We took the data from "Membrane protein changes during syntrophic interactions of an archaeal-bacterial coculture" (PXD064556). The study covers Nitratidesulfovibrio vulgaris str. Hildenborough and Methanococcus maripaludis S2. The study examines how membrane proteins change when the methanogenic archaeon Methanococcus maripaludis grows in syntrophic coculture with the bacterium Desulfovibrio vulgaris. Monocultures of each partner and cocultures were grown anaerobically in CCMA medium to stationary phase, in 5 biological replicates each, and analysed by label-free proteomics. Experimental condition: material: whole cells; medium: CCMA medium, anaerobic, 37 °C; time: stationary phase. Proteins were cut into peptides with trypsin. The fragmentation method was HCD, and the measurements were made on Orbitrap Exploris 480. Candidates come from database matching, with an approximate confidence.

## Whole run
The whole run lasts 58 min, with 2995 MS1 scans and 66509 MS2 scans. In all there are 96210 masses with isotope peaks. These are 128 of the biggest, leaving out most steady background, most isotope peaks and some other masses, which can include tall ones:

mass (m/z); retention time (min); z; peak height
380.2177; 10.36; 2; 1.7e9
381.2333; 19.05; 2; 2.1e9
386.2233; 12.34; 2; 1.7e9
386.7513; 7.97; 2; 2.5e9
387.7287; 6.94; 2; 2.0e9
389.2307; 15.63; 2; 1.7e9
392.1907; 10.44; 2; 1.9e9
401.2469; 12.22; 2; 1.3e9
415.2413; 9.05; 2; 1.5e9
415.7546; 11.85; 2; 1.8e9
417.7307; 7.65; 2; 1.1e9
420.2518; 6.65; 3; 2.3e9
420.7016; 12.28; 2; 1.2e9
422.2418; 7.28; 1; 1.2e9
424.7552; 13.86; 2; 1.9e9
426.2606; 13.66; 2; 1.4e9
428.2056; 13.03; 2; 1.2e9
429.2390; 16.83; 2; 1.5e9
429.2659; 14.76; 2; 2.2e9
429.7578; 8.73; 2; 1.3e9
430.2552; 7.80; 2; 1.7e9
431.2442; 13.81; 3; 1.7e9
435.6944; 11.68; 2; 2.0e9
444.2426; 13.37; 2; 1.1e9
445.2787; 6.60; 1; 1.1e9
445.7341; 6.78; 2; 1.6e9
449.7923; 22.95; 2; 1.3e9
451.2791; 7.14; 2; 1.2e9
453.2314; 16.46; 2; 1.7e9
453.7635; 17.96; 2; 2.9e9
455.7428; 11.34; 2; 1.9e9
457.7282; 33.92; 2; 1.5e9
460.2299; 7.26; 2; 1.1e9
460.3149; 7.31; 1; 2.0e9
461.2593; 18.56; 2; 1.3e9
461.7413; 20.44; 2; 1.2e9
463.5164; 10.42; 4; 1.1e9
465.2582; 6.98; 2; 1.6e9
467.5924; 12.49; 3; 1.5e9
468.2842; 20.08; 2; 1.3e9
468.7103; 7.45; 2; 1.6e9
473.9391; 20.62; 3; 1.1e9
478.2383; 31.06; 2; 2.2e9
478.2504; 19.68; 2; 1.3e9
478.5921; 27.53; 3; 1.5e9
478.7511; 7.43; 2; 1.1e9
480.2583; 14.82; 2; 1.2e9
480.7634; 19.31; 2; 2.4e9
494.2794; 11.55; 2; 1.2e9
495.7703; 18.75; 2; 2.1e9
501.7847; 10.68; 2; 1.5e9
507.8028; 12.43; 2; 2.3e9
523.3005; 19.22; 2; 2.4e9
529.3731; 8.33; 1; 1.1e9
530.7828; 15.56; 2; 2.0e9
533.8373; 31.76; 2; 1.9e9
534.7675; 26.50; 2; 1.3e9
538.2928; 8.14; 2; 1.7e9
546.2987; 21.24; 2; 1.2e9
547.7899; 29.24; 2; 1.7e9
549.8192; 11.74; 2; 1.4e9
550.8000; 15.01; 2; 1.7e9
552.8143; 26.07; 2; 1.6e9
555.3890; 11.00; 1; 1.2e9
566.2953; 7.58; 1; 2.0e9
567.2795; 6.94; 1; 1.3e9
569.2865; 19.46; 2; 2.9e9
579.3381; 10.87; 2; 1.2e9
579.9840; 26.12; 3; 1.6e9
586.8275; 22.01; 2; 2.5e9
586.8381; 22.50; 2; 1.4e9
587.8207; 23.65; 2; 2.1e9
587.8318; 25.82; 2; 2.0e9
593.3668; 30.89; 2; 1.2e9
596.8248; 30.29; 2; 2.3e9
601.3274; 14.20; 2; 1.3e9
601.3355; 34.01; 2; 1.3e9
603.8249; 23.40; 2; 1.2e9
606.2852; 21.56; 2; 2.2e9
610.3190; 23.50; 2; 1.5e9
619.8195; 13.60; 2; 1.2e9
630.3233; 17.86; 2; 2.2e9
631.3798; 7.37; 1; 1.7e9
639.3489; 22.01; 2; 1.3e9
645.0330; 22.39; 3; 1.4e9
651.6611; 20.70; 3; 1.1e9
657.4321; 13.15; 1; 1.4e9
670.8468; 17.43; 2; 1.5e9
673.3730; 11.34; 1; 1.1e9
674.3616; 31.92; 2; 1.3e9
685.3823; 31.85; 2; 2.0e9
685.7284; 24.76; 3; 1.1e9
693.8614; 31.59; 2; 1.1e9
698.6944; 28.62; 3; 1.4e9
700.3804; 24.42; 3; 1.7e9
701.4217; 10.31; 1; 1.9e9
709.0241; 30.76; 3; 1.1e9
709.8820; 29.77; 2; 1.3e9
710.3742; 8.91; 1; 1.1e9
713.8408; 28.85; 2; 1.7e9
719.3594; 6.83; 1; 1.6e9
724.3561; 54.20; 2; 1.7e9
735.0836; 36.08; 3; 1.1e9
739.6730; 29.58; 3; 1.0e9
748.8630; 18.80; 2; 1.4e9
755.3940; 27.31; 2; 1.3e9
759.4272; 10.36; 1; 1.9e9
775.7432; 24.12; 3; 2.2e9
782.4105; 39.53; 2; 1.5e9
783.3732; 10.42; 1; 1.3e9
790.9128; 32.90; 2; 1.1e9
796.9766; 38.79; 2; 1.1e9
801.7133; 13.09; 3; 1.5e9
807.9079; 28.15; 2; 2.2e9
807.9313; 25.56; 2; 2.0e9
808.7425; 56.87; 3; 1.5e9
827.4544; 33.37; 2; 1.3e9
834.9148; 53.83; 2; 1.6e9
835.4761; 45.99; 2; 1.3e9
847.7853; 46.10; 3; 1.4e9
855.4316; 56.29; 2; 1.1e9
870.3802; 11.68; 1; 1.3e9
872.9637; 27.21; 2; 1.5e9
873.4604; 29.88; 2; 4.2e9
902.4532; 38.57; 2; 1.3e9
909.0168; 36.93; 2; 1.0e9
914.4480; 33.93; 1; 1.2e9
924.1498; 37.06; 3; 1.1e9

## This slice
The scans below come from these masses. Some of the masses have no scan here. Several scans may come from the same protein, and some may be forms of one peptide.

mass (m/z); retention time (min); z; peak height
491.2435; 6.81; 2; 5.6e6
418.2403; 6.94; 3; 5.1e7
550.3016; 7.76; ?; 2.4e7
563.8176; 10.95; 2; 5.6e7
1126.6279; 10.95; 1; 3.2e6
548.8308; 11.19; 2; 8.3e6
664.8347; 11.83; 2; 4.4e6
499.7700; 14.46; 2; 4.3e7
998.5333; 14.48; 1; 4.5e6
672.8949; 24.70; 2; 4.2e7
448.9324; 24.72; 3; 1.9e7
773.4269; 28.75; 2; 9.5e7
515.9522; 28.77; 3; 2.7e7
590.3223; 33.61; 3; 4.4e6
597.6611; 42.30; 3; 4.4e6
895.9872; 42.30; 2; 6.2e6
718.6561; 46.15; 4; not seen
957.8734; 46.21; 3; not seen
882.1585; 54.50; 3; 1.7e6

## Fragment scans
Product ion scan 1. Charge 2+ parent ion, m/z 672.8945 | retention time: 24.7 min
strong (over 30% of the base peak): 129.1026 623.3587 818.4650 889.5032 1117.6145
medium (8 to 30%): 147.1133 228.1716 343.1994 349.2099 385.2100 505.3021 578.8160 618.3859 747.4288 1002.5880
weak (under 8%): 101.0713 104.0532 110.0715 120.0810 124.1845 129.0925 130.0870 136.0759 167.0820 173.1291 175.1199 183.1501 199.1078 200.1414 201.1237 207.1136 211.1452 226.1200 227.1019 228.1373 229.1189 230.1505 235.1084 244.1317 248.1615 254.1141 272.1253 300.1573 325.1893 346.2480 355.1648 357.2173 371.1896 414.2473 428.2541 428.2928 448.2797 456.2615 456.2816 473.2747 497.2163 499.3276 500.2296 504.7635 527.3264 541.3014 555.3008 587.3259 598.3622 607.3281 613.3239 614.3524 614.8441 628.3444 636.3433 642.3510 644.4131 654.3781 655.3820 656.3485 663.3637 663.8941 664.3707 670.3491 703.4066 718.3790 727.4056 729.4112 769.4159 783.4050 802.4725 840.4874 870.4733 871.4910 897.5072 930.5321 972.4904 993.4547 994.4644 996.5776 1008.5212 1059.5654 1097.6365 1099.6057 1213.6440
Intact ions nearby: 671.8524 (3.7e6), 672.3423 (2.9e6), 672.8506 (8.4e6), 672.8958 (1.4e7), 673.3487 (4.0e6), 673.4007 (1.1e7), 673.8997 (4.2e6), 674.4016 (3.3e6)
Ranked matches:
  VKDLAAELGVTTK: confident, 99%
Ions assigned: y1 (147.1133) | y2 (248.1615) | y3 (349.2099) | y4 (448.2797) | y5 (505.3021) | y6 (618.3859) | y7 (747.4288) | y8 (818.4650) | y9 (889.5032) | y10 (1002.5880) | y11 (1117.6145) | y12²⁺ (623.3587) | b2 (228.1716) | b3 (343.1994) | b4 (456.2816) | b5 (527.3264) | b6 (598.3622) | b7 (727.4056) | b8 (840.4874) | b9 (897.5072) | b10 (996.5776) | y1-H2O (129.1026) | y1-NH3 (130.0870) | y2-H2O (230.1505) | y7-H2O (729.4112) | y9-H2O (871.4910) | y11-H2O (1099.6057) | y12-H2O²⁺ (614.3524) | y12-NH3²⁺ (614.8441) | b2-NH3 (211.1452) | b3-H2O (325.1893) | a5 (499.3276) | precursor-H2O²⁺ (663.8941) | int VT-CO (173.1291) | int VT (201.1237) | int DL (229.1189) | int KD (244.1317) | int AAE-H2O (254.1141) | int AAE (272.1253) | int DLA (300.1573) | int KDL (357.2173) | int LAAE (385.2100) | int KDLA (428.2541)

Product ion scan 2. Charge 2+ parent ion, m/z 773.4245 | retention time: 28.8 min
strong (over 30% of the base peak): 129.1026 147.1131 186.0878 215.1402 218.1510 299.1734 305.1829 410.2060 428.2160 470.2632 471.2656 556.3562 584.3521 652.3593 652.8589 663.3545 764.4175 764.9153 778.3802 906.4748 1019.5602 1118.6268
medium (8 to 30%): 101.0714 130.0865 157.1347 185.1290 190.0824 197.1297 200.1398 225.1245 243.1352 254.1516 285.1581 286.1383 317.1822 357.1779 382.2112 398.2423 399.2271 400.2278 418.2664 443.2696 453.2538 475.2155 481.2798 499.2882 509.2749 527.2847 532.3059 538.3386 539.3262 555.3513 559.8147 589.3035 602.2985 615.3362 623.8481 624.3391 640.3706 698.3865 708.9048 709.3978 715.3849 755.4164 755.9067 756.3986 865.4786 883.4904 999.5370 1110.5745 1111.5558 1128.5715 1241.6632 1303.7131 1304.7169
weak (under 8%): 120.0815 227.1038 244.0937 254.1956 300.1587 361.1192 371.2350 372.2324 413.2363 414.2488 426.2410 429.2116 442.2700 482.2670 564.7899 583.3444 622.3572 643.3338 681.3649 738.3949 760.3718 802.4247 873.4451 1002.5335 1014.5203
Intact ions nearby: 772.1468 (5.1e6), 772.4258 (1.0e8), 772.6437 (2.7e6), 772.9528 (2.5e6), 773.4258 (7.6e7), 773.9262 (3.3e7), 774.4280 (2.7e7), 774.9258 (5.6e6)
Ranked matches:
  ELGQVLKDMNISAK: confident, 99%
Ions assigned: y1 (147.1131) | y2 (218.1510) | y3 (305.1829) | y4 (418.2664) | y5 (532.3059) | y6 (663.3545) | y7 (778.3802) | y8 (906.4748) | y9 (1019.5602) | y10 (1118.6268) | y10²⁺ (559.8147) | y11²⁺ (623.8481) | y12 (1303.7131) | y12²⁺ (652.3593) | y13²⁺ (708.9048) | b2 (243.1352) | b3 (300.1587) | b4 (428.2160) | b5 (527.2847) | b6 (640.3706) | b8 (883.4904) | b9 (1014.5203) | b10 (1128.5715) | b10²⁺ (564.7899) | b11 (1241.6632) | y1-H2O (129.1026) | y1-NH3 (130.0865) | y2-H2O (200.1398) | y7-H2O (760.3718) | y9-NH3 (1002.5335) | y11-NH3²⁺ (615.3362) | b2-H2O (225.1245) | b4-H2O (410.2060) | b5-H2O (509.2749) | b6-H2O (622.3572) | b8-H2O (865.4786) | b10-H2O (1110.5745) | b10-NH3 (1111.5558) | a2 (215.1402) | a5 (499.2882) | precursor-H2O²⁺ (764.4175) | precursor-NH3²⁺ (764.9153) | int GQ (186.0878) | int GQV (285.1581) | int LGQ (299.1734) | int DMN (361.1192) | int LGQV (398.2423) | imm Q (101.0714) | y12²⁺ iso1 (652.8589) | y12 iso1 (1304.7169)

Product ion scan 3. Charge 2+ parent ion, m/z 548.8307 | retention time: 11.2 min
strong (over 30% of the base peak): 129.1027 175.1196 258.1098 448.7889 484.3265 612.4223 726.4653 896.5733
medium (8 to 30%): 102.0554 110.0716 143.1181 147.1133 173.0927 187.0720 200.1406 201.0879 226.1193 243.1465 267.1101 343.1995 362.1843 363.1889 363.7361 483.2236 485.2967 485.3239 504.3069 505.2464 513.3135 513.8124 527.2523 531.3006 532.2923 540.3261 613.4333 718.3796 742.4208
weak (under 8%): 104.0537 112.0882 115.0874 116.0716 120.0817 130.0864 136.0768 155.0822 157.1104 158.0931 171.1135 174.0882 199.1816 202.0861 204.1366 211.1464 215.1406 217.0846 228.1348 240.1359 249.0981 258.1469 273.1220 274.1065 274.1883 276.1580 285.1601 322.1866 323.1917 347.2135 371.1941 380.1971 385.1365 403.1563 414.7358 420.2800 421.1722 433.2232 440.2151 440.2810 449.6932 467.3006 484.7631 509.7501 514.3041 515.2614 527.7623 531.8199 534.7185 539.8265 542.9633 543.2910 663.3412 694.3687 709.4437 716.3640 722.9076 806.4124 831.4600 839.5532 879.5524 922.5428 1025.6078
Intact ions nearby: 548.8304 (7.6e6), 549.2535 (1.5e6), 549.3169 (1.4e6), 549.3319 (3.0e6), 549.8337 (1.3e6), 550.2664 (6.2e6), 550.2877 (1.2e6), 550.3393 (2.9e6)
Ranked matches:
  AEGLNKPIVR: confident, 99%
Ions assigned: y1 (175.1196) | y2 (274.1883) | y4 (484.3265) | y5 (612.4223) | y6 (726.4653) | y6²⁺ (363.7361) | y7 (839.5532) | y7²⁺ (420.2800) | y8 (896.5733) | y8²⁺ (448.7889) | y9 (1025.6078) | y9²⁺ (513.3135) | b2 (201.0879) | b3 (258.1098) | b4 (371.1941) | b9 (922.5428) | y1-H2O (157.1104) | y1-NH3 (158.0931) | y4-NH3 (467.3006) | y6-NH3 (709.4437) | y8-NH3 (879.5524) | y8-NH3²⁺ (440.2810) | y9-H2O²⁺ (504.3069) | a2 (173.0927) | a4 (343.1995) | precursor-H2O²⁺ (539.8265) | int GL-CO (143.1181) | int GL (171.1135) | int EG (187.0720) | int LN-CO (200.1406) | int PI (211.1464) | int LN (228.1348) | int NK (243.1465) | imm E (102.0554) | imm R-NH3 (112.0882) | y9²⁺ iso1 (513.8124)

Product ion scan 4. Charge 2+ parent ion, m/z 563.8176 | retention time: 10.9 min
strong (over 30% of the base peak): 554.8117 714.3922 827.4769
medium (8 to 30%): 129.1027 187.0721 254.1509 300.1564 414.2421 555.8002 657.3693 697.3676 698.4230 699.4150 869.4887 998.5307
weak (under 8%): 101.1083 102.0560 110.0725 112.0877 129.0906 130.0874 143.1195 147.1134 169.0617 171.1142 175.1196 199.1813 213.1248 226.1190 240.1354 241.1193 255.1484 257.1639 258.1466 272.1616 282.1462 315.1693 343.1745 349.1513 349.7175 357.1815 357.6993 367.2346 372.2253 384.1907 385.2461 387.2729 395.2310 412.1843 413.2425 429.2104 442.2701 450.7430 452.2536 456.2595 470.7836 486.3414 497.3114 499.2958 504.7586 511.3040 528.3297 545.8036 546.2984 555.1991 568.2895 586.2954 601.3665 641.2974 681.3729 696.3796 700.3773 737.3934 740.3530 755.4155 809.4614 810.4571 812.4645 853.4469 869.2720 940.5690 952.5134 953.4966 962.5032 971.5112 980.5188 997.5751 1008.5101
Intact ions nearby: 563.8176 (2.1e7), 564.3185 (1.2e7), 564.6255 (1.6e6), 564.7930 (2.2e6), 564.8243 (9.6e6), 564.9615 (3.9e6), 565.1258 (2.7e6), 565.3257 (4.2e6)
Ranked matches:
  KEGNPDVIVR: confident, 99%
Ions assigned: y1 (175.1196) | y3 (387.2729) | y4 (486.3414) | y5 (601.3665) | y6 (698.4230) | y6²⁺ (349.7175) | y7 (812.4645) | y8 (869.4887) | y9 (998.5307) | b2 (258.1466) | b3 (315.1693) | b4 (429.2104) | b6 (641.2974) | b7 (740.3530) | b8 (853.4469) | b9 (952.5134) | y2-NH3 (257.1639) | y9-H2O (980.5188) | b2-H2O (240.1354) | b2-NH3 (241.1193) | b4-NH3 (412.1843) | a1 (101.1083) | precursor-H2O²⁺ (554.8117) | imm E (102.0560) | imm R-NH3 (112.0877)
Probably mixed in: EGIIGERPQK, 2+, precursor 563.81. Ions: y1 (147.1134) | b2 (187.0721) | b3 (300.1564) | y3 (372.2253) | b4 (413.2425) | y4 (528.3297) | y5 (657.3693) | y6 (714.3922) | y7 (827.4769)

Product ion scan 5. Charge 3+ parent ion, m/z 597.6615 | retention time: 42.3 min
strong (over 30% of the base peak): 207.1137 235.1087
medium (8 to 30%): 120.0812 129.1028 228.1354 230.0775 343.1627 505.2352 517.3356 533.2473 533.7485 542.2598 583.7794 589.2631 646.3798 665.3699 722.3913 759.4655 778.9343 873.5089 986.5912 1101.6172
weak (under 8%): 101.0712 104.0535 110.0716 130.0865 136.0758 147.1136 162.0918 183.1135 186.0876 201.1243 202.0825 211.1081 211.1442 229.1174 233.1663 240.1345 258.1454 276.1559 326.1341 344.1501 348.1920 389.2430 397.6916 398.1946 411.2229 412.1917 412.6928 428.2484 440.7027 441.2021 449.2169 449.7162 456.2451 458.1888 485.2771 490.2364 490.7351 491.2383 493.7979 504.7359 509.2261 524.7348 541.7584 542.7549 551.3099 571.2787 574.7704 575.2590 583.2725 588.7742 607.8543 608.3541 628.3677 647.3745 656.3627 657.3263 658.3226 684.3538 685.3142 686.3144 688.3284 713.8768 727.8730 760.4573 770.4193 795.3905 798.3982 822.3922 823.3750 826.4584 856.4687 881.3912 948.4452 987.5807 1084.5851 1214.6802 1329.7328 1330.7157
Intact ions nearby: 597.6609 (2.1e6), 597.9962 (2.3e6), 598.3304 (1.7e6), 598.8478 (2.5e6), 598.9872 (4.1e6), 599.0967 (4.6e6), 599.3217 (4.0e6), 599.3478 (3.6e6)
Ranked matches:
  SFLNDLDLNIEKLEK: confident, 99%
Ions assigned: y1 (147.1136) | y2 (276.1559) | y3 (389.2430) | y4 (517.3356) | y5 (646.3798) | y6 (759.4655) | y7 (873.5089) | y8 (986.5912) | y8²⁺ (493.7979) | y9 (1101.6172) | y9²⁺ (551.3099) | y10²⁺ (607.8543) | y11 (1329.7328) | y11²⁺ (665.3699) | y12²⁺ (722.3913) | y13²⁺ (778.9343) | b2 (235.1087) | b3 (348.1920) | y1-H2O (129.1028) | y1-NH3 (130.0865) | y2-H2O (258.1454) | y5-H2O (628.3677) | y7-H2O²⁺ (428.2484) | y9-NH3 (1084.5851) | y11-H2O²⁺ (656.3627) | y12-NH3²⁺ (713.8768) | y13-NH3²⁺ (770.4193) | a2 (207.1137) | int DL-CO (201.1243) | int ND-CO (202.0825) | int LN (228.1354) | int DL (229.1174) | int ND (230.0775) | int LND (343.1627) | int LNDL (456.2451) | int NDLD (458.1888) | int NIEK (485.2771) | imm F (120.0812) | y10²⁺ iso1 (608.3541)

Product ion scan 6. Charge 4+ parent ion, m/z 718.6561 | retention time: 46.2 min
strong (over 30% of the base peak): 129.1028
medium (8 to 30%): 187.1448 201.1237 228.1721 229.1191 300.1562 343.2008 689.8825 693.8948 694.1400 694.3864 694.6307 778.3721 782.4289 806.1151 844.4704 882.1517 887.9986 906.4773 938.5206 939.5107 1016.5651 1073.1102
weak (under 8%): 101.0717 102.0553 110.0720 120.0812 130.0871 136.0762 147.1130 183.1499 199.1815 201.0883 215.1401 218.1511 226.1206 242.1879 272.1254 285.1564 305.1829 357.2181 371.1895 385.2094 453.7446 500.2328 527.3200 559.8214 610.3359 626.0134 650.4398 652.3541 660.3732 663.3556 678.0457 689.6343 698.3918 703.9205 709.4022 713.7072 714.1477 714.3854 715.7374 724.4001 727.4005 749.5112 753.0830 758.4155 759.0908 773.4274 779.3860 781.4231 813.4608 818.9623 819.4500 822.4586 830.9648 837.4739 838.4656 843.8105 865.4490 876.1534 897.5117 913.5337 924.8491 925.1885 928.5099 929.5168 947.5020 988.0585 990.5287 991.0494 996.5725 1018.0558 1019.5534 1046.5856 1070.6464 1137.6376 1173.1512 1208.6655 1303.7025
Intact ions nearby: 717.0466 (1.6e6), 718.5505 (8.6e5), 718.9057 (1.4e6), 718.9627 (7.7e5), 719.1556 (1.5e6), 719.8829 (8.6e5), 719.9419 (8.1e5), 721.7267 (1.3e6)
Compared with scan 2, the neutral mass is about 1325.76 Da heavier. Recurring here: that scan's y3, y6, y7, y8, y9, y10²⁺, y12 and y12²⁺.
Ranked matches:
  VKDLAAELGVTTKELGQVLKDMNISAK: confident, 99%
Ions assigned: y1 (147.1130) | y2 (218.1511) | y3 (305.1829) | y6 (663.3556) | y7 (778.3721) | y8 (906.4773) | y8²⁺ (453.7446) | y9 (1019.5534) | y10²⁺ (559.8214) | y12 (1303.7025) | y12²⁺ (652.3541) | y14²⁺ (773.4274) | y15²⁺ (837.4739) | y16²⁺ (887.9986) | y17²⁺ (938.5206) | y17³⁺ (626.0134) | y18²⁺ (988.0585) | y19²⁺ (1016.5651) | y19³⁺ (678.0457) | y20²⁺ (1073.1102) | y20³⁺ (715.7374) | y21²⁺ (1137.6376) | y22²⁺ (1173.1512) | y22³⁺ (782.4289) | y23²⁺ (1208.6655) | y23³⁺ (806.1151) | y24³⁺ (843.8105) | y25³⁺ (882.1517) | y26³⁺ (924.8491) | b2 (228.1721) | b3 (343.2008) | b5 (527.3200) | b7 (727.4005) | b9 (897.5117) | b10 (996.5725) | b16²⁺ (813.4608) | y1-H2O (129.1028) | y1-NH3 (130.0871) | y2-NH3 (201.1237) | y17-H2O²⁺ (929.5168) | b7-H2O (709.4022) | precursor-H2O⁴⁺ (714.1477) | precursor-NH3⁴⁺ (714.3854) | int AE (201.0883) | int DL (229.1191) | int LK (242.1879) | int AAE (272.1254) | int GQV (285.1564) | int DLA (300.1562) | int KDL (357.2181) | int LAAE (385.2094) | imm Q (101.0717) | imm E (102.0553) | y26³⁺ iso1 (925.1885)

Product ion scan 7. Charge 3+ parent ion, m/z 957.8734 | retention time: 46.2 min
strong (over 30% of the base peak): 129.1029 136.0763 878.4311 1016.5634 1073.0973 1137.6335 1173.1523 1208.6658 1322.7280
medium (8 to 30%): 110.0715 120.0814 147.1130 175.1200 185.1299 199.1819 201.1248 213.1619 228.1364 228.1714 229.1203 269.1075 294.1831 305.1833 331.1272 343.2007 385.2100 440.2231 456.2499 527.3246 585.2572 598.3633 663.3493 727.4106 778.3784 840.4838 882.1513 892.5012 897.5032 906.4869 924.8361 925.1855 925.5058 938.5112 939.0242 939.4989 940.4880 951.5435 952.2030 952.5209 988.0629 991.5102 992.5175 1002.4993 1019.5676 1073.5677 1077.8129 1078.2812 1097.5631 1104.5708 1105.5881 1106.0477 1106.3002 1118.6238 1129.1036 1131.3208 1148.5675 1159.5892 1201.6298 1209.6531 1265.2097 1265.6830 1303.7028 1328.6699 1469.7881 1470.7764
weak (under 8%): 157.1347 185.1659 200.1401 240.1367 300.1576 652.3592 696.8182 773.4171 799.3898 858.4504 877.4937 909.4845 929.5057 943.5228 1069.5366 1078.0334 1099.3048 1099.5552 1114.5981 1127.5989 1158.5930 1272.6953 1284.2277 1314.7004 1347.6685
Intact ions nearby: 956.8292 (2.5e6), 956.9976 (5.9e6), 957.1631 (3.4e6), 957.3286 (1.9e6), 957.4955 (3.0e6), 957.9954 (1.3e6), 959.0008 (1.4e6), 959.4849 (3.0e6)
The same neutral mass as scan 6, in a different charge state and at about the same time. Shared peaks include that scan's y17²⁺, y18²⁺, y19²⁺, y20²⁺, y21²⁺, y22²⁺, y23²⁺ and y25³⁺.
Ranked matches:
  VKDLAAELGVTTKELGQVLKDMNISAK: confident, 99%
Ions assigned: y1 (147.1130) | y3 (305.1833) | y6 (663.3493) | y7 (778.3784) | y8 (906.4869) | y9 (1019.5676) | y10 (1118.6238) | y12 (1303.7028) | y12²⁺ (652.3592) | y14²⁺ (773.4171) | y17²⁺ (938.5112) | y18²⁺ (988.0629) | y19²⁺ (1016.5634) | y20²⁺ (1073.0973) | y21²⁺ (1137.6335) | y22²⁺ (1173.1523) | y23²⁺ (1208.6658) | y24²⁺ (1265.2097) | y25²⁺ (1322.7280) | y25³⁺ (882.1513) | b2 (228.1714) | b3 (343.2007) | b5 (527.3246) | b6 (598.3633) | b7 (727.4106) | b8 (840.4838) | b9 (897.5032) | b17²⁺ (877.4937) | b24²⁺ (1284.2277) | y1-H2O (129.1029) | y2-H2O (200.1401) | y2-NH3 (201.1248) | y17-H2O²⁺ (929.5057) | y21-NH3²⁺ (1129.1036) | precursor-NH3³⁺ (952.2030) | int LA-CO (157.1347) | int LA (185.1299) | int VL-CO (185.1659) | int VL (213.1619) | int QV (228.1364) | int DL (229.1203) | int DLA (300.1576) | int LAAE (385.2100)

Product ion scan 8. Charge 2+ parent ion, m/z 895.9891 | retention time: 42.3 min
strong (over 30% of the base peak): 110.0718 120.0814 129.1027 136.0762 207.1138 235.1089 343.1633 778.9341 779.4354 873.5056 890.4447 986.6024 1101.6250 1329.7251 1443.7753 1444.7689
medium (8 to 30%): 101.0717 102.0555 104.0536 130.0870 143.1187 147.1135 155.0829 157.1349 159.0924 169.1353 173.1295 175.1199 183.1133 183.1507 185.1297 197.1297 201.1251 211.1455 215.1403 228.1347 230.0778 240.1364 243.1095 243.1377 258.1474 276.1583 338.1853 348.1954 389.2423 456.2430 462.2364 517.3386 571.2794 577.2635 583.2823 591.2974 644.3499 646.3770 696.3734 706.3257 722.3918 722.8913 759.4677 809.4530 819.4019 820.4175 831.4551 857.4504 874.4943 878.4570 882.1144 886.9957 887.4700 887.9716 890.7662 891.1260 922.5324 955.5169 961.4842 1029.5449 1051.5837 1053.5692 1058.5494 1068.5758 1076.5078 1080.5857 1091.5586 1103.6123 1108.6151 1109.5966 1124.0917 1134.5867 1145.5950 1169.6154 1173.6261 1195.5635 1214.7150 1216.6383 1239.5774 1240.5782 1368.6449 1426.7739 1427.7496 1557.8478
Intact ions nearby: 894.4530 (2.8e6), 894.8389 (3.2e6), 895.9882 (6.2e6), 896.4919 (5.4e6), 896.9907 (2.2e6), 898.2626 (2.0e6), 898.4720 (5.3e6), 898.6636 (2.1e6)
The same neutral mass as scan 5, at another charge and at about the same time. Shared peaks include that scan's y5, y6, y7, y8, y9, y11, y12²⁺ and y13²⁺.
Ranked matches:
  SFLNDLDLNIEKLEK: confident, 99%
Ions assigned: y1 (147.1135) | y2 (276.1583) | y3 (389.2423) | y4 (517.3386) | y5 (646.3770) | y6 (759.4677) | y7 (873.5056) | y8 (986.6024) | y9 (1101.6250) | y10 (1214.7150) | y11 (1329.7251) | y12 (1443.7753) | y12²⁺ (722.3918) | y13²⁺ (778.9341) | b2 (235.1089) | b3 (348.1954) | b4 (462.2364) | b5 (577.2635) | b10 (1145.5950) | y1-H2O (129.1027) | y1-NH3 (130.0870) | y2-H2O (258.1474) | y12-NH3 (1426.7739) | a2 (207.1138) | precursor-H2O²⁺ (886.9957) | precursor-NH3²⁺ (887.4700) | int LND (343.1633) | imm E (102.0555) | imm F (120.0814) | y12²⁺ iso1 (722.8913) | y13²⁺ iso1 (779.4354) | precursor-NH3²⁺ iso1 (887.9716) | y12 iso1 (1444.7689)
Probably mixed in: ERAPELLLEGPLQYDAAIDMDVAR, 3+, precursor 895.80. Ions: y1 (175.1199) | b5 (583.2823) | y5 (591.2974) | b6 (696.3734) | y6 (706.3257) | b7 (809.4530) | y7 (819.4019) | y8 (890.4447) | y9 (961.4842) | b9 (1051.5837) | y10 (1076.5078) | y11 (1239.5774)

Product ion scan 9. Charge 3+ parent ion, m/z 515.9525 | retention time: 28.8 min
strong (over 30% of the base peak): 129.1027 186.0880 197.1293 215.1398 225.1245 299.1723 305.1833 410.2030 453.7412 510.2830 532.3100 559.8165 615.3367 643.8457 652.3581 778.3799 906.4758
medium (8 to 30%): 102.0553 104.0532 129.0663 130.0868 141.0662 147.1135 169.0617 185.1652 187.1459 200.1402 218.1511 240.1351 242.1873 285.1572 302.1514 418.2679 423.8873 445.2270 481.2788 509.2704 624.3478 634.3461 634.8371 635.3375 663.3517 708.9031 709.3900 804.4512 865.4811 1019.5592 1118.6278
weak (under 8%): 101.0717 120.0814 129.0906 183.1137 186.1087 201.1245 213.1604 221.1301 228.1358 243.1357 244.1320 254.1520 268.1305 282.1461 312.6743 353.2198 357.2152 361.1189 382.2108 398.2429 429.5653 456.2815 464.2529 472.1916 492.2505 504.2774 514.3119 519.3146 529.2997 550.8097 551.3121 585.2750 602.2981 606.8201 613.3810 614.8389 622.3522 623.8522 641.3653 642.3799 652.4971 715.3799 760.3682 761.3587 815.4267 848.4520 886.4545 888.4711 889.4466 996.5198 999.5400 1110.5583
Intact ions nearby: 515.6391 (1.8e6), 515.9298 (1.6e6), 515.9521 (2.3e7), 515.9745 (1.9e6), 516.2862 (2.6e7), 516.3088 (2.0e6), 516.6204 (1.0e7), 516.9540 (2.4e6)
Same neutral mass as scan 2, at another charge and at about the same time. Shared peaks include that scan's y7, y8, y9, y10, y10²⁺, y11²⁺, y12²⁺ and y13²⁺.
Ranked matches:
  ELGQVLKDMNISAK: confident, 99%
Ions assigned: y1 (147.1135) | y2 (218.1511) | y3 (305.1833) | y4 (418.2679) | y5 (532.3100) | y6 (663.3517) | y7 (778.3799) | y8 (906.4758) | y8²⁺ (453.7412) | y9 (1019.5592) | y9²⁺ (510.2830) | y10 (1118.6278) | y10²⁺ (559.8165) | y11²⁺ (623.8522) | y12²⁺ (652.3581) | y13²⁺ (708.9031) | b2 (243.1357) | y1-H2O (129.1027) | y1-NH3 (130.0868) | y2-H2O (200.1402) | y2-NH3 (201.1245) | y7-H2O (760.3682) | y7-NH3 (761.3587) | y8-H2O (888.4711) | y8-NH3 (889.4466) | y8-NH3²⁺ (445.2270) | y10-H2O²⁺ (550.8097) | y11-H2O²⁺ (614.8389) | y11-NH3²⁺ (615.3367) | y12-NH3²⁺ (643.8457) | b2-H2O (225.1245) | b3-H2O (282.1461) | b4-H2O (410.2030) | b5-H2O (509.2704) | b6-H2O (622.3522) | b8-H2O (865.4811) | b9-H2O (996.5198) | b10-H2O (1110.5583) | a1 (102.0553) | a2 (215.1398) | int VL-CO (185.1652) | int GQ (186.0880) | int VL (213.1604) | int QV (228.1358) | int LK (242.1873) | int KD (244.1320) | int GQV (285.1572) | int LGQ (299.1723) | int LKD (357.2152) | int DMN (361.1189) | int LGQV (398.2429) | int VLKD (456.2815) | imm Q (101.0717) | imm M (104.0532) | y10-H2O²⁺ iso1 (551.3121)

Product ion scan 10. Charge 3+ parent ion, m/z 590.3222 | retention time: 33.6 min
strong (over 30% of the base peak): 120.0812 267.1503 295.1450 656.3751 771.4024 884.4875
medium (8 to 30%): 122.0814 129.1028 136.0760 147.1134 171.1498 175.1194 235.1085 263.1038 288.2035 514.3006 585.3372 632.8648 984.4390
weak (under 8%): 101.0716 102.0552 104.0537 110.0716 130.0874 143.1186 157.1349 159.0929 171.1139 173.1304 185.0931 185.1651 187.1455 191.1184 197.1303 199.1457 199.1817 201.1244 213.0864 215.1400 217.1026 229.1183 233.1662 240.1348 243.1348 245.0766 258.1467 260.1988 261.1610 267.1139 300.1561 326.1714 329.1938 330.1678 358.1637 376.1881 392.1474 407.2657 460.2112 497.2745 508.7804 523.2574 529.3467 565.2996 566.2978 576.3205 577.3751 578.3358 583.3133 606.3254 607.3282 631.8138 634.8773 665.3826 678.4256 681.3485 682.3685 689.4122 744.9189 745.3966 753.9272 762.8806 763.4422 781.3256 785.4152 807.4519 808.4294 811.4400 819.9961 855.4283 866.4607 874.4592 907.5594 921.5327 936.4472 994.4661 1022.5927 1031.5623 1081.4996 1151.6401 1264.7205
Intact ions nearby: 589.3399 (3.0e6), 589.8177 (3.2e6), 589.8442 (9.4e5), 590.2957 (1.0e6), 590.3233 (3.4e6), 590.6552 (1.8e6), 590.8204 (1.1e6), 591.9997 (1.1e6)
Ranked matches:
  FDELLEDTKTGIFLK: confident, 99%
Ions assigned: y1 (147.1134) | y2 (260.1988) | y3 (407.2657) | y5 (577.3751) | y6 (678.4256) | y8 (907.5594) | y9 (1022.5927) | y10 (1151.6401) | y10²⁺ (576.3205) | y11 (1264.7205) | y11²⁺ (632.8648) | y12²⁺ (689.4122) | y13²⁺ (753.9272) | y14²⁺ (811.4400) | b2 (263.1038) | b3 (392.1474) | y1-H2O (129.1028) | y1-NH3 (130.0874) | y13-H2O²⁺ (744.9189) | a2 (235.1085) | int DEL (358.1637) | imm E (102.0552) | imm F (120.0812)

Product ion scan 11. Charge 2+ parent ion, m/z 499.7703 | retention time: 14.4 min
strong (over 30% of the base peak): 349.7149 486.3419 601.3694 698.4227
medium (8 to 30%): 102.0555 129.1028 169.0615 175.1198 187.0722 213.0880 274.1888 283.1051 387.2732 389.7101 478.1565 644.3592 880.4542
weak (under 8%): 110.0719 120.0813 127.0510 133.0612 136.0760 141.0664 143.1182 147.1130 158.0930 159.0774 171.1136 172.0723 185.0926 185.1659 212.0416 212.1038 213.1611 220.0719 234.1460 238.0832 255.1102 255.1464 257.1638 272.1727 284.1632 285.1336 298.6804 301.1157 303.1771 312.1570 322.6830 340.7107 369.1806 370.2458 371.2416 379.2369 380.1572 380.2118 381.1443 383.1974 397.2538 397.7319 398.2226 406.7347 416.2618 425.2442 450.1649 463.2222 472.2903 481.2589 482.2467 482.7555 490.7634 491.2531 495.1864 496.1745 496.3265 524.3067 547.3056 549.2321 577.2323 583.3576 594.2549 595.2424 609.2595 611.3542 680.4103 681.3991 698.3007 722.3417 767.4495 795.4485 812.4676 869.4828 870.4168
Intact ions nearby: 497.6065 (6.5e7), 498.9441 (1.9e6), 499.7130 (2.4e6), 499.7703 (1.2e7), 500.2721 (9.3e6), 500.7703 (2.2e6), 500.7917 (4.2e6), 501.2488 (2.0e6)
Against scan 4, this peptide measures about 128.09 Da lighter. Recurring here: scan 4's y1, y3, y4, y5, y6, y6²⁺, y7 and y8. Shifted by that mass: scan 4's b3 to 187.0722 (b2 here), b4 to 301.1157 (b3 here).
Ranked matches:
  EGNPDVIVR: confident, 99%
Ions assigned: y1 (175.1198) | y2 (274.1888) | y3 (387.2732) | y4 (486.3419) | y5 (601.3694) | y6 (698.4227) | y6²⁺ (349.7149) | y7 (812.4676) | y7²⁺ (406.7347) | y8 (869.4828) | b2 (187.0722) | b3 (301.1157) | y1-NH3 (158.0930) | y2-NH3 (257.1638) | y3-NH3 (370.2458) | y5-H2O (583.3576) | y6-H2O (680.4103) | y6-NH3 (681.3991) | y6-H2O²⁺ (340.7107) | y7-H2O²⁺ (397.7319) | y7-NH3²⁺ (398.2226) | b2-H2O (169.0615) | b3-H2O (283.1051) | b4-H2O (380.1572) | b4-NH3 (381.1443) | b5-H2O (495.1864) | b5-NH3 (496.1745) | b6-H2O (594.2549) | b6-NH3 (595.2424) | a1 (102.0555) | a2 (159.0774) | precursor-H2O²⁺ (490.7634) | precursor-NH3²⁺ (491.2531) | int GN (172.0723) | int PD-CO (185.0926) | int VI-CO (185.1659) | int NP (212.1038) | int PD (213.0880) | int VI (213.1611) | int PDV (312.1570) | int PDVI (425.2442) | int PDVIV (524.3067)

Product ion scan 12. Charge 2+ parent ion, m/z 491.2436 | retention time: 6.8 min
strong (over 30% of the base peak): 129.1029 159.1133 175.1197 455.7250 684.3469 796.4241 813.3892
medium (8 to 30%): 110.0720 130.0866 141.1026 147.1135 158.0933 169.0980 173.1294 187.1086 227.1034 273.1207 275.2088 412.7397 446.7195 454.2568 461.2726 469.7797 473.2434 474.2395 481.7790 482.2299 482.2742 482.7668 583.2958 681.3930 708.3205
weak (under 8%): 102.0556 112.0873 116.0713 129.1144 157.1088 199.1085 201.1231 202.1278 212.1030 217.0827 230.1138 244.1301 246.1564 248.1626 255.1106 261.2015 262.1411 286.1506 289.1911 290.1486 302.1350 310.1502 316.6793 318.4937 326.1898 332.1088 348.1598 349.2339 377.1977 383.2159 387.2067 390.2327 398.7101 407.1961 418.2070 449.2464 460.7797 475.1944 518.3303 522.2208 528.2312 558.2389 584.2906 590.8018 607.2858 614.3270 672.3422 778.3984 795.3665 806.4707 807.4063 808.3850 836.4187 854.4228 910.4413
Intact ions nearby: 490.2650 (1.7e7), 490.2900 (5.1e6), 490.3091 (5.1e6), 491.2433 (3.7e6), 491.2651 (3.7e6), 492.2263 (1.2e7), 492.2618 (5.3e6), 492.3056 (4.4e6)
Ranked matches:
  APETEAHAR: confident, 99%
Ions assigned: y1 (175.1197) | y2 (246.1564) | y3 (383.2159) | y4 (454.2568) | y5 (583.2958) | y6 (684.3469) | y7 (813.3892) | y7²⁺ (407.1961) | y8 (910.4413) | y8²⁺ (455.7250) | b2 (169.0980) | b5 (528.2312) | y1-H2O (157.1088) | y1-NH3 (158.0933) | y8-H2O²⁺ (446.7195) | a2 (141.1026) | int PE-CO (199.1085) | int PE (227.1034) | int TEA (302.1350) | imm E (102.0556) | imm H (110.0720) | imm R-NH3 (112.0873) | imm R (129.1144)

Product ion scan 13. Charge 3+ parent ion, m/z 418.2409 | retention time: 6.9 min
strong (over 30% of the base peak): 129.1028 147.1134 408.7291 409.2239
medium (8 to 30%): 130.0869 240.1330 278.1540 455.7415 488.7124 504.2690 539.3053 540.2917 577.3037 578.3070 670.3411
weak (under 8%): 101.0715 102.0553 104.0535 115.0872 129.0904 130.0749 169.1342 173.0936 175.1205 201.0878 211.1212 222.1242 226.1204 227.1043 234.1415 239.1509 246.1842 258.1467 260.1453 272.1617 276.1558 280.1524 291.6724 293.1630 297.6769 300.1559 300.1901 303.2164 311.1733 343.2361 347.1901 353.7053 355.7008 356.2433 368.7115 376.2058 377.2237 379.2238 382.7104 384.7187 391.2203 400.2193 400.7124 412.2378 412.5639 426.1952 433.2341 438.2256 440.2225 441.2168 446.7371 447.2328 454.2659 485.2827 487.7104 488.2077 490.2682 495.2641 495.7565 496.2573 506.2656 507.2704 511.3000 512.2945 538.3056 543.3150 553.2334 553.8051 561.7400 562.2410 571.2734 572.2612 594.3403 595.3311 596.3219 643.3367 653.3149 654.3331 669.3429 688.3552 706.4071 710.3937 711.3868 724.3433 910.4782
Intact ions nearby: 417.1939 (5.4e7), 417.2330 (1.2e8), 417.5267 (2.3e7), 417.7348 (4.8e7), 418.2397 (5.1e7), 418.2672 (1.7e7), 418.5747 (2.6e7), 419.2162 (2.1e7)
Ranked matches:
  ARKEPQAEPVK: confident, 99%
Ions assigned: y1 (147.1134) | y2 (246.1842) | y3 (343.2361) | y5 (543.3150) | y5²⁺ (272.1617) | y7²⁺ (384.7187) | b3 (356.2433) | b4 (485.2827) | b5²⁺ (291.6724) | b6 (710.3937) | b6²⁺ (355.7008) | b7²⁺ (391.2203) | b8 (910.4782) | b8²⁺ (455.7415) | b9²⁺ (504.2690) | b10²⁺ (553.8051) | y1-H2O (129.1028) | y1-NH3 (130.0869) | y4-H2O (454.2659) | y7-NH3²⁺ (376.2058) | b2-NH3 (211.1212) | b4-H2O²⁺ (234.1415) | b6-NH3²⁺ (347.1901) | b7-NH3²⁺ (382.7104) | b8-H2O²⁺ (446.7371) | b8-NH3²⁺ (447.2328) | b9-H2O²⁺ (495.2641) | b9-NH3²⁺ (495.7565) | precursor-H2O³⁺ (412.2378) | precursor-NH3³⁺ (412.5639) | int RKEP (511.3000) | imm Q (101.0715) | imm E (102.0553) | b9-NH3²⁺ iso1 (496.2573)

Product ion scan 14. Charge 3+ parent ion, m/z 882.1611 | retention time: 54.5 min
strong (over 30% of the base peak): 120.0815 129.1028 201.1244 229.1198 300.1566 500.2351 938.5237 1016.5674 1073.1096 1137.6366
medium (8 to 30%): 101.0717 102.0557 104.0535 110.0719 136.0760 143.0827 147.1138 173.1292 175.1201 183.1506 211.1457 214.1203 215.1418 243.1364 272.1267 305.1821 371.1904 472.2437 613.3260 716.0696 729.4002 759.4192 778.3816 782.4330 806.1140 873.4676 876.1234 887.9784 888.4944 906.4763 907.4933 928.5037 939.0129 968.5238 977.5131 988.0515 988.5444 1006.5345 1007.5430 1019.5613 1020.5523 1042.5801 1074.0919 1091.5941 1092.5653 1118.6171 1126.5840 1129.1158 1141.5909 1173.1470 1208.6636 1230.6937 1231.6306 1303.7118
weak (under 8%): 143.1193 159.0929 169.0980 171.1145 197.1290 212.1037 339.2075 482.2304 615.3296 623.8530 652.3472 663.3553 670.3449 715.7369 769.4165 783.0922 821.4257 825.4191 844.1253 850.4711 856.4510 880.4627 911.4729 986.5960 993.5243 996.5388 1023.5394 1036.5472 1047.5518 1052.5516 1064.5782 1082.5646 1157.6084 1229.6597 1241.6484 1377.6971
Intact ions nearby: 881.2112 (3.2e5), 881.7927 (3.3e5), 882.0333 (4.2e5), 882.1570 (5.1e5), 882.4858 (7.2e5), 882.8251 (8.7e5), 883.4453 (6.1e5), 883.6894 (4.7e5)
Against scan 6, this peptide measures about 227.13 Da lighter. Shared peaks include that scan's y18²⁺, y19²⁺, y20²⁺, y21²⁺, y22²⁺, y22³⁺, y23²⁺ and y23³⁺.
Ranked matches:
  DLAAELGVTTKELGQVLKDMNISAK: fairly confident, 90%
Ions assigned: y1 (147.1138) | y3 (305.1821) | y6 (663.3553) | y7 (778.3816) | y8 (906.4763) | y9 (1019.5613) | y10 (1118.6171) | y11²⁺ (623.8530) | y12 (1303.7118) | y12²⁺ (652.3472) | y17²⁺ (938.5237) | y18²⁺ (988.0515) | y19²⁺ (1016.5674) | y20²⁺ (1073.1096) | y21²⁺ (1137.6366) | y22²⁺ (1173.1470) | y22³⁺ (782.4330) | y23²⁺ (1208.6636) | y23³⁺ (806.1140) | b2 (229.1198) | b3 (300.1566) | b4 (371.1904) | b5 (500.2351) | b6 (613.3260) | b7 (670.3449) | b8 (769.4165) | y1-H2O (129.1028) | y11-NH3 (1229.6597) | y11-NH3²⁺ (615.3296) | y19-H2O²⁺ (1007.5430) | y20-NH3²⁺ (1064.5782) | y21-NH3²⁺ (1129.1158) | b5-H2O (482.2304) | b11-NH3 (1082.5646) | a2 (201.1244) | a5 (472.2437) | int AA (143.0827) | int LG-CO (143.1193) | int LG (171.1145) | int EL-CO (215.1418) | int EL (243.1364) | int AAE (272.1267) | imm Q (101.0717) | imm E (102.0557) | imm M (104.0535) | y18²⁺ iso1 (988.5444)

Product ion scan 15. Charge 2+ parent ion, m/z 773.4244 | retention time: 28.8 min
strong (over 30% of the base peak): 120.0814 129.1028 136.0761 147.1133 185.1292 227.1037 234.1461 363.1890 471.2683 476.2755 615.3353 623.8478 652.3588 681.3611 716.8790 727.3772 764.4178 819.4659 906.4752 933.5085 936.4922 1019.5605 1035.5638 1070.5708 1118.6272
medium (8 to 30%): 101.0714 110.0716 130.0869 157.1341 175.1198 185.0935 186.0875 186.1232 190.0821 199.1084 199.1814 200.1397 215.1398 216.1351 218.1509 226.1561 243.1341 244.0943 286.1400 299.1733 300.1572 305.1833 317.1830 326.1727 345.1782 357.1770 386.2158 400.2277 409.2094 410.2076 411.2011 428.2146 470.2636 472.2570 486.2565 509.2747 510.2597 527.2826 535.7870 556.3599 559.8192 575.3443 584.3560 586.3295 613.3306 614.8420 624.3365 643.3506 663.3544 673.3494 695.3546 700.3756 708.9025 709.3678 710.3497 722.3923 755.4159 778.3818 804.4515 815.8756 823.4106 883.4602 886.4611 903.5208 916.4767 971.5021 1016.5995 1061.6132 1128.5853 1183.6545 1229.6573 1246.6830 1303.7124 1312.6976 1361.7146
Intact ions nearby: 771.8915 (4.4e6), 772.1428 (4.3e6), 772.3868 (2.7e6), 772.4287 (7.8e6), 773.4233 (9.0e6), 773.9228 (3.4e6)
The same precursor as scan 2 and at about the same time. Recurring here: scan 2's y8, y9, y10, y10²⁺, y11²⁺, y12, y12²⁺ and y13²⁺.
Ranked matches:
  ELGQVLKDMNISAK: confident, 99%
Ions assigned: y1 (147.1133) | y2 (218.1509) | y3 (305.1833) | y6 (663.3544) | y7 (778.3818) | y8 (906.4752) | y9 (1019.5605) | y10 (1118.6272) | y10²⁺ (559.8192) | y11 (1246.6830) | y11²⁺ (623.8478) | y12 (1303.7124) | y12²⁺ (652.3588) | y13²⁺ (708.9025) | b2 (243.1341) | b3 (300.1572) | b4 (428.2146) | b5 (527.2826) | b10 (1128.5853) | b13²⁺ (700.3756) | y1-H2O (129.1028) | y1-NH3 (130.0869) | y2-H2O (200.1397) | y11-NH3 (1229.6573) | y11-H2O²⁺ (614.8420) | y11-NH3²⁺ (615.3353) | y12-H2O²⁺ (643.3506) | b4-H2O (410.2076) | b5-H2O (509.2747) | b5-NH3 (510.2597) | a2 (215.1398) | precursor-H2O²⁺ (764.4178) | int LGQ (299.1733) | imm Q (101.0714)

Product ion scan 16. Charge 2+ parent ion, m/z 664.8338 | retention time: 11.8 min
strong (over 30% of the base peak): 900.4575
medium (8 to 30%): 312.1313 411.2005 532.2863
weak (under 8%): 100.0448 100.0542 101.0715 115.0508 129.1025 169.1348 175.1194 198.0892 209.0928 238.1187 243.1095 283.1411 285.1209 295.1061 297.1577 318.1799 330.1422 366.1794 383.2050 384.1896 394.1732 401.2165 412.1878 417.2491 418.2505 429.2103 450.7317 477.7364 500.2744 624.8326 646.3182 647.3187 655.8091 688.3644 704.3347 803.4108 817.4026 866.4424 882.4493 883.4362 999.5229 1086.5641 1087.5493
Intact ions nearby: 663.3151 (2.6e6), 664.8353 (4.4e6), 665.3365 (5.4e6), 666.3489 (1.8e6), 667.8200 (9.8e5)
Ranked matches:
  GGQSVPVGDGGGSVR: confident, 99%
Ions assigned: y1 (175.1194) | y6 (532.2863) | y7 (647.3187) | y8 (704.3347) | y9 (803.4108) | y10 (900.4575) | y10²⁺ (450.7317) | y11 (999.5229) | y12 (1086.5641) | b2 (115.0508) | b3 (243.1095) | b4 (330.1422) | b5 (429.2103) | y4-NH3 (401.2165) | y10-H2O (882.4493) | y10-NH3 (883.4362) | b4-H2O (312.1313) | b5-H2O (411.2005) | b5-NH3 (412.1878) | imm Q (101.0715)

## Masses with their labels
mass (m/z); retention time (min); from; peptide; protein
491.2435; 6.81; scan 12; APETEAHAR; infB
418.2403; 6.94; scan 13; ARKEPQAEPVK; infB
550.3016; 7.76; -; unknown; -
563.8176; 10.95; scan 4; KEGNPDVIVR; infB
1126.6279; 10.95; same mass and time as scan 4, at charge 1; KEGNPDVIVR; infB
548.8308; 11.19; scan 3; AEGLNKPIVR; Modulator of DNA gyrase (Q6LX64)
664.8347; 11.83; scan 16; GGQSVPVGDGGGSVR; Modulator of DNA gyrase (Q6LX64)
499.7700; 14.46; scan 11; EGNPDVIVR; infB
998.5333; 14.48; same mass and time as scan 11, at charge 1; EGNPDVIVR; infB
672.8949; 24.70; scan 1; VKDLAAELGVTTK; infB
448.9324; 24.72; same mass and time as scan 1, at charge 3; VKDLAAELGVTTK; infB
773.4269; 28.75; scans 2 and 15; ELGQVLKDMNISAK; infB
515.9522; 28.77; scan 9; ELGQVLKDMNISAK; infB
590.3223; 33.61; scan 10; FDELLEDTKTGIFLK; Modulator of DNA gyrase (Q6LX64)
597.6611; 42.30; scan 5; SFLNDLDLNIEKLEK; Modulator of DNA gyrase (Q6LX64)
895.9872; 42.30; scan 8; SFLNDLDLNIEKLEK; Modulator of DNA gyrase (Q6LX64)
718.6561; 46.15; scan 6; VKDLAAELGVTTKELGQVLKDMNISAK; infB
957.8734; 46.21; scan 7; VKDLAAELGVTTKELGQVLKDMNISAK; infB
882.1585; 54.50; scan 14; DLAAELGVTTKELGQVLKDMNISAK; infB

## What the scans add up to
- Scans 1, 2, 4, 6, 7, 9, 11, 12, 13, 14 and 15: 8 peptides of Translation initiation factor IF-2 (infB, Q72ER1, Nitratidesulfovibrio vulgaris). These scans cover residues 8-34, 62-71 and 120-139 of its 1079 residues.
- Scans 3, 5, 8, 10 and 16: 4 peptides of Modulator of DNA gyrase (MMP1488, Q6LX64, Methanococcus maripaludis). These scans cover residues 2-16, 336-345, 358-372 and 438-452 of its 458 residues.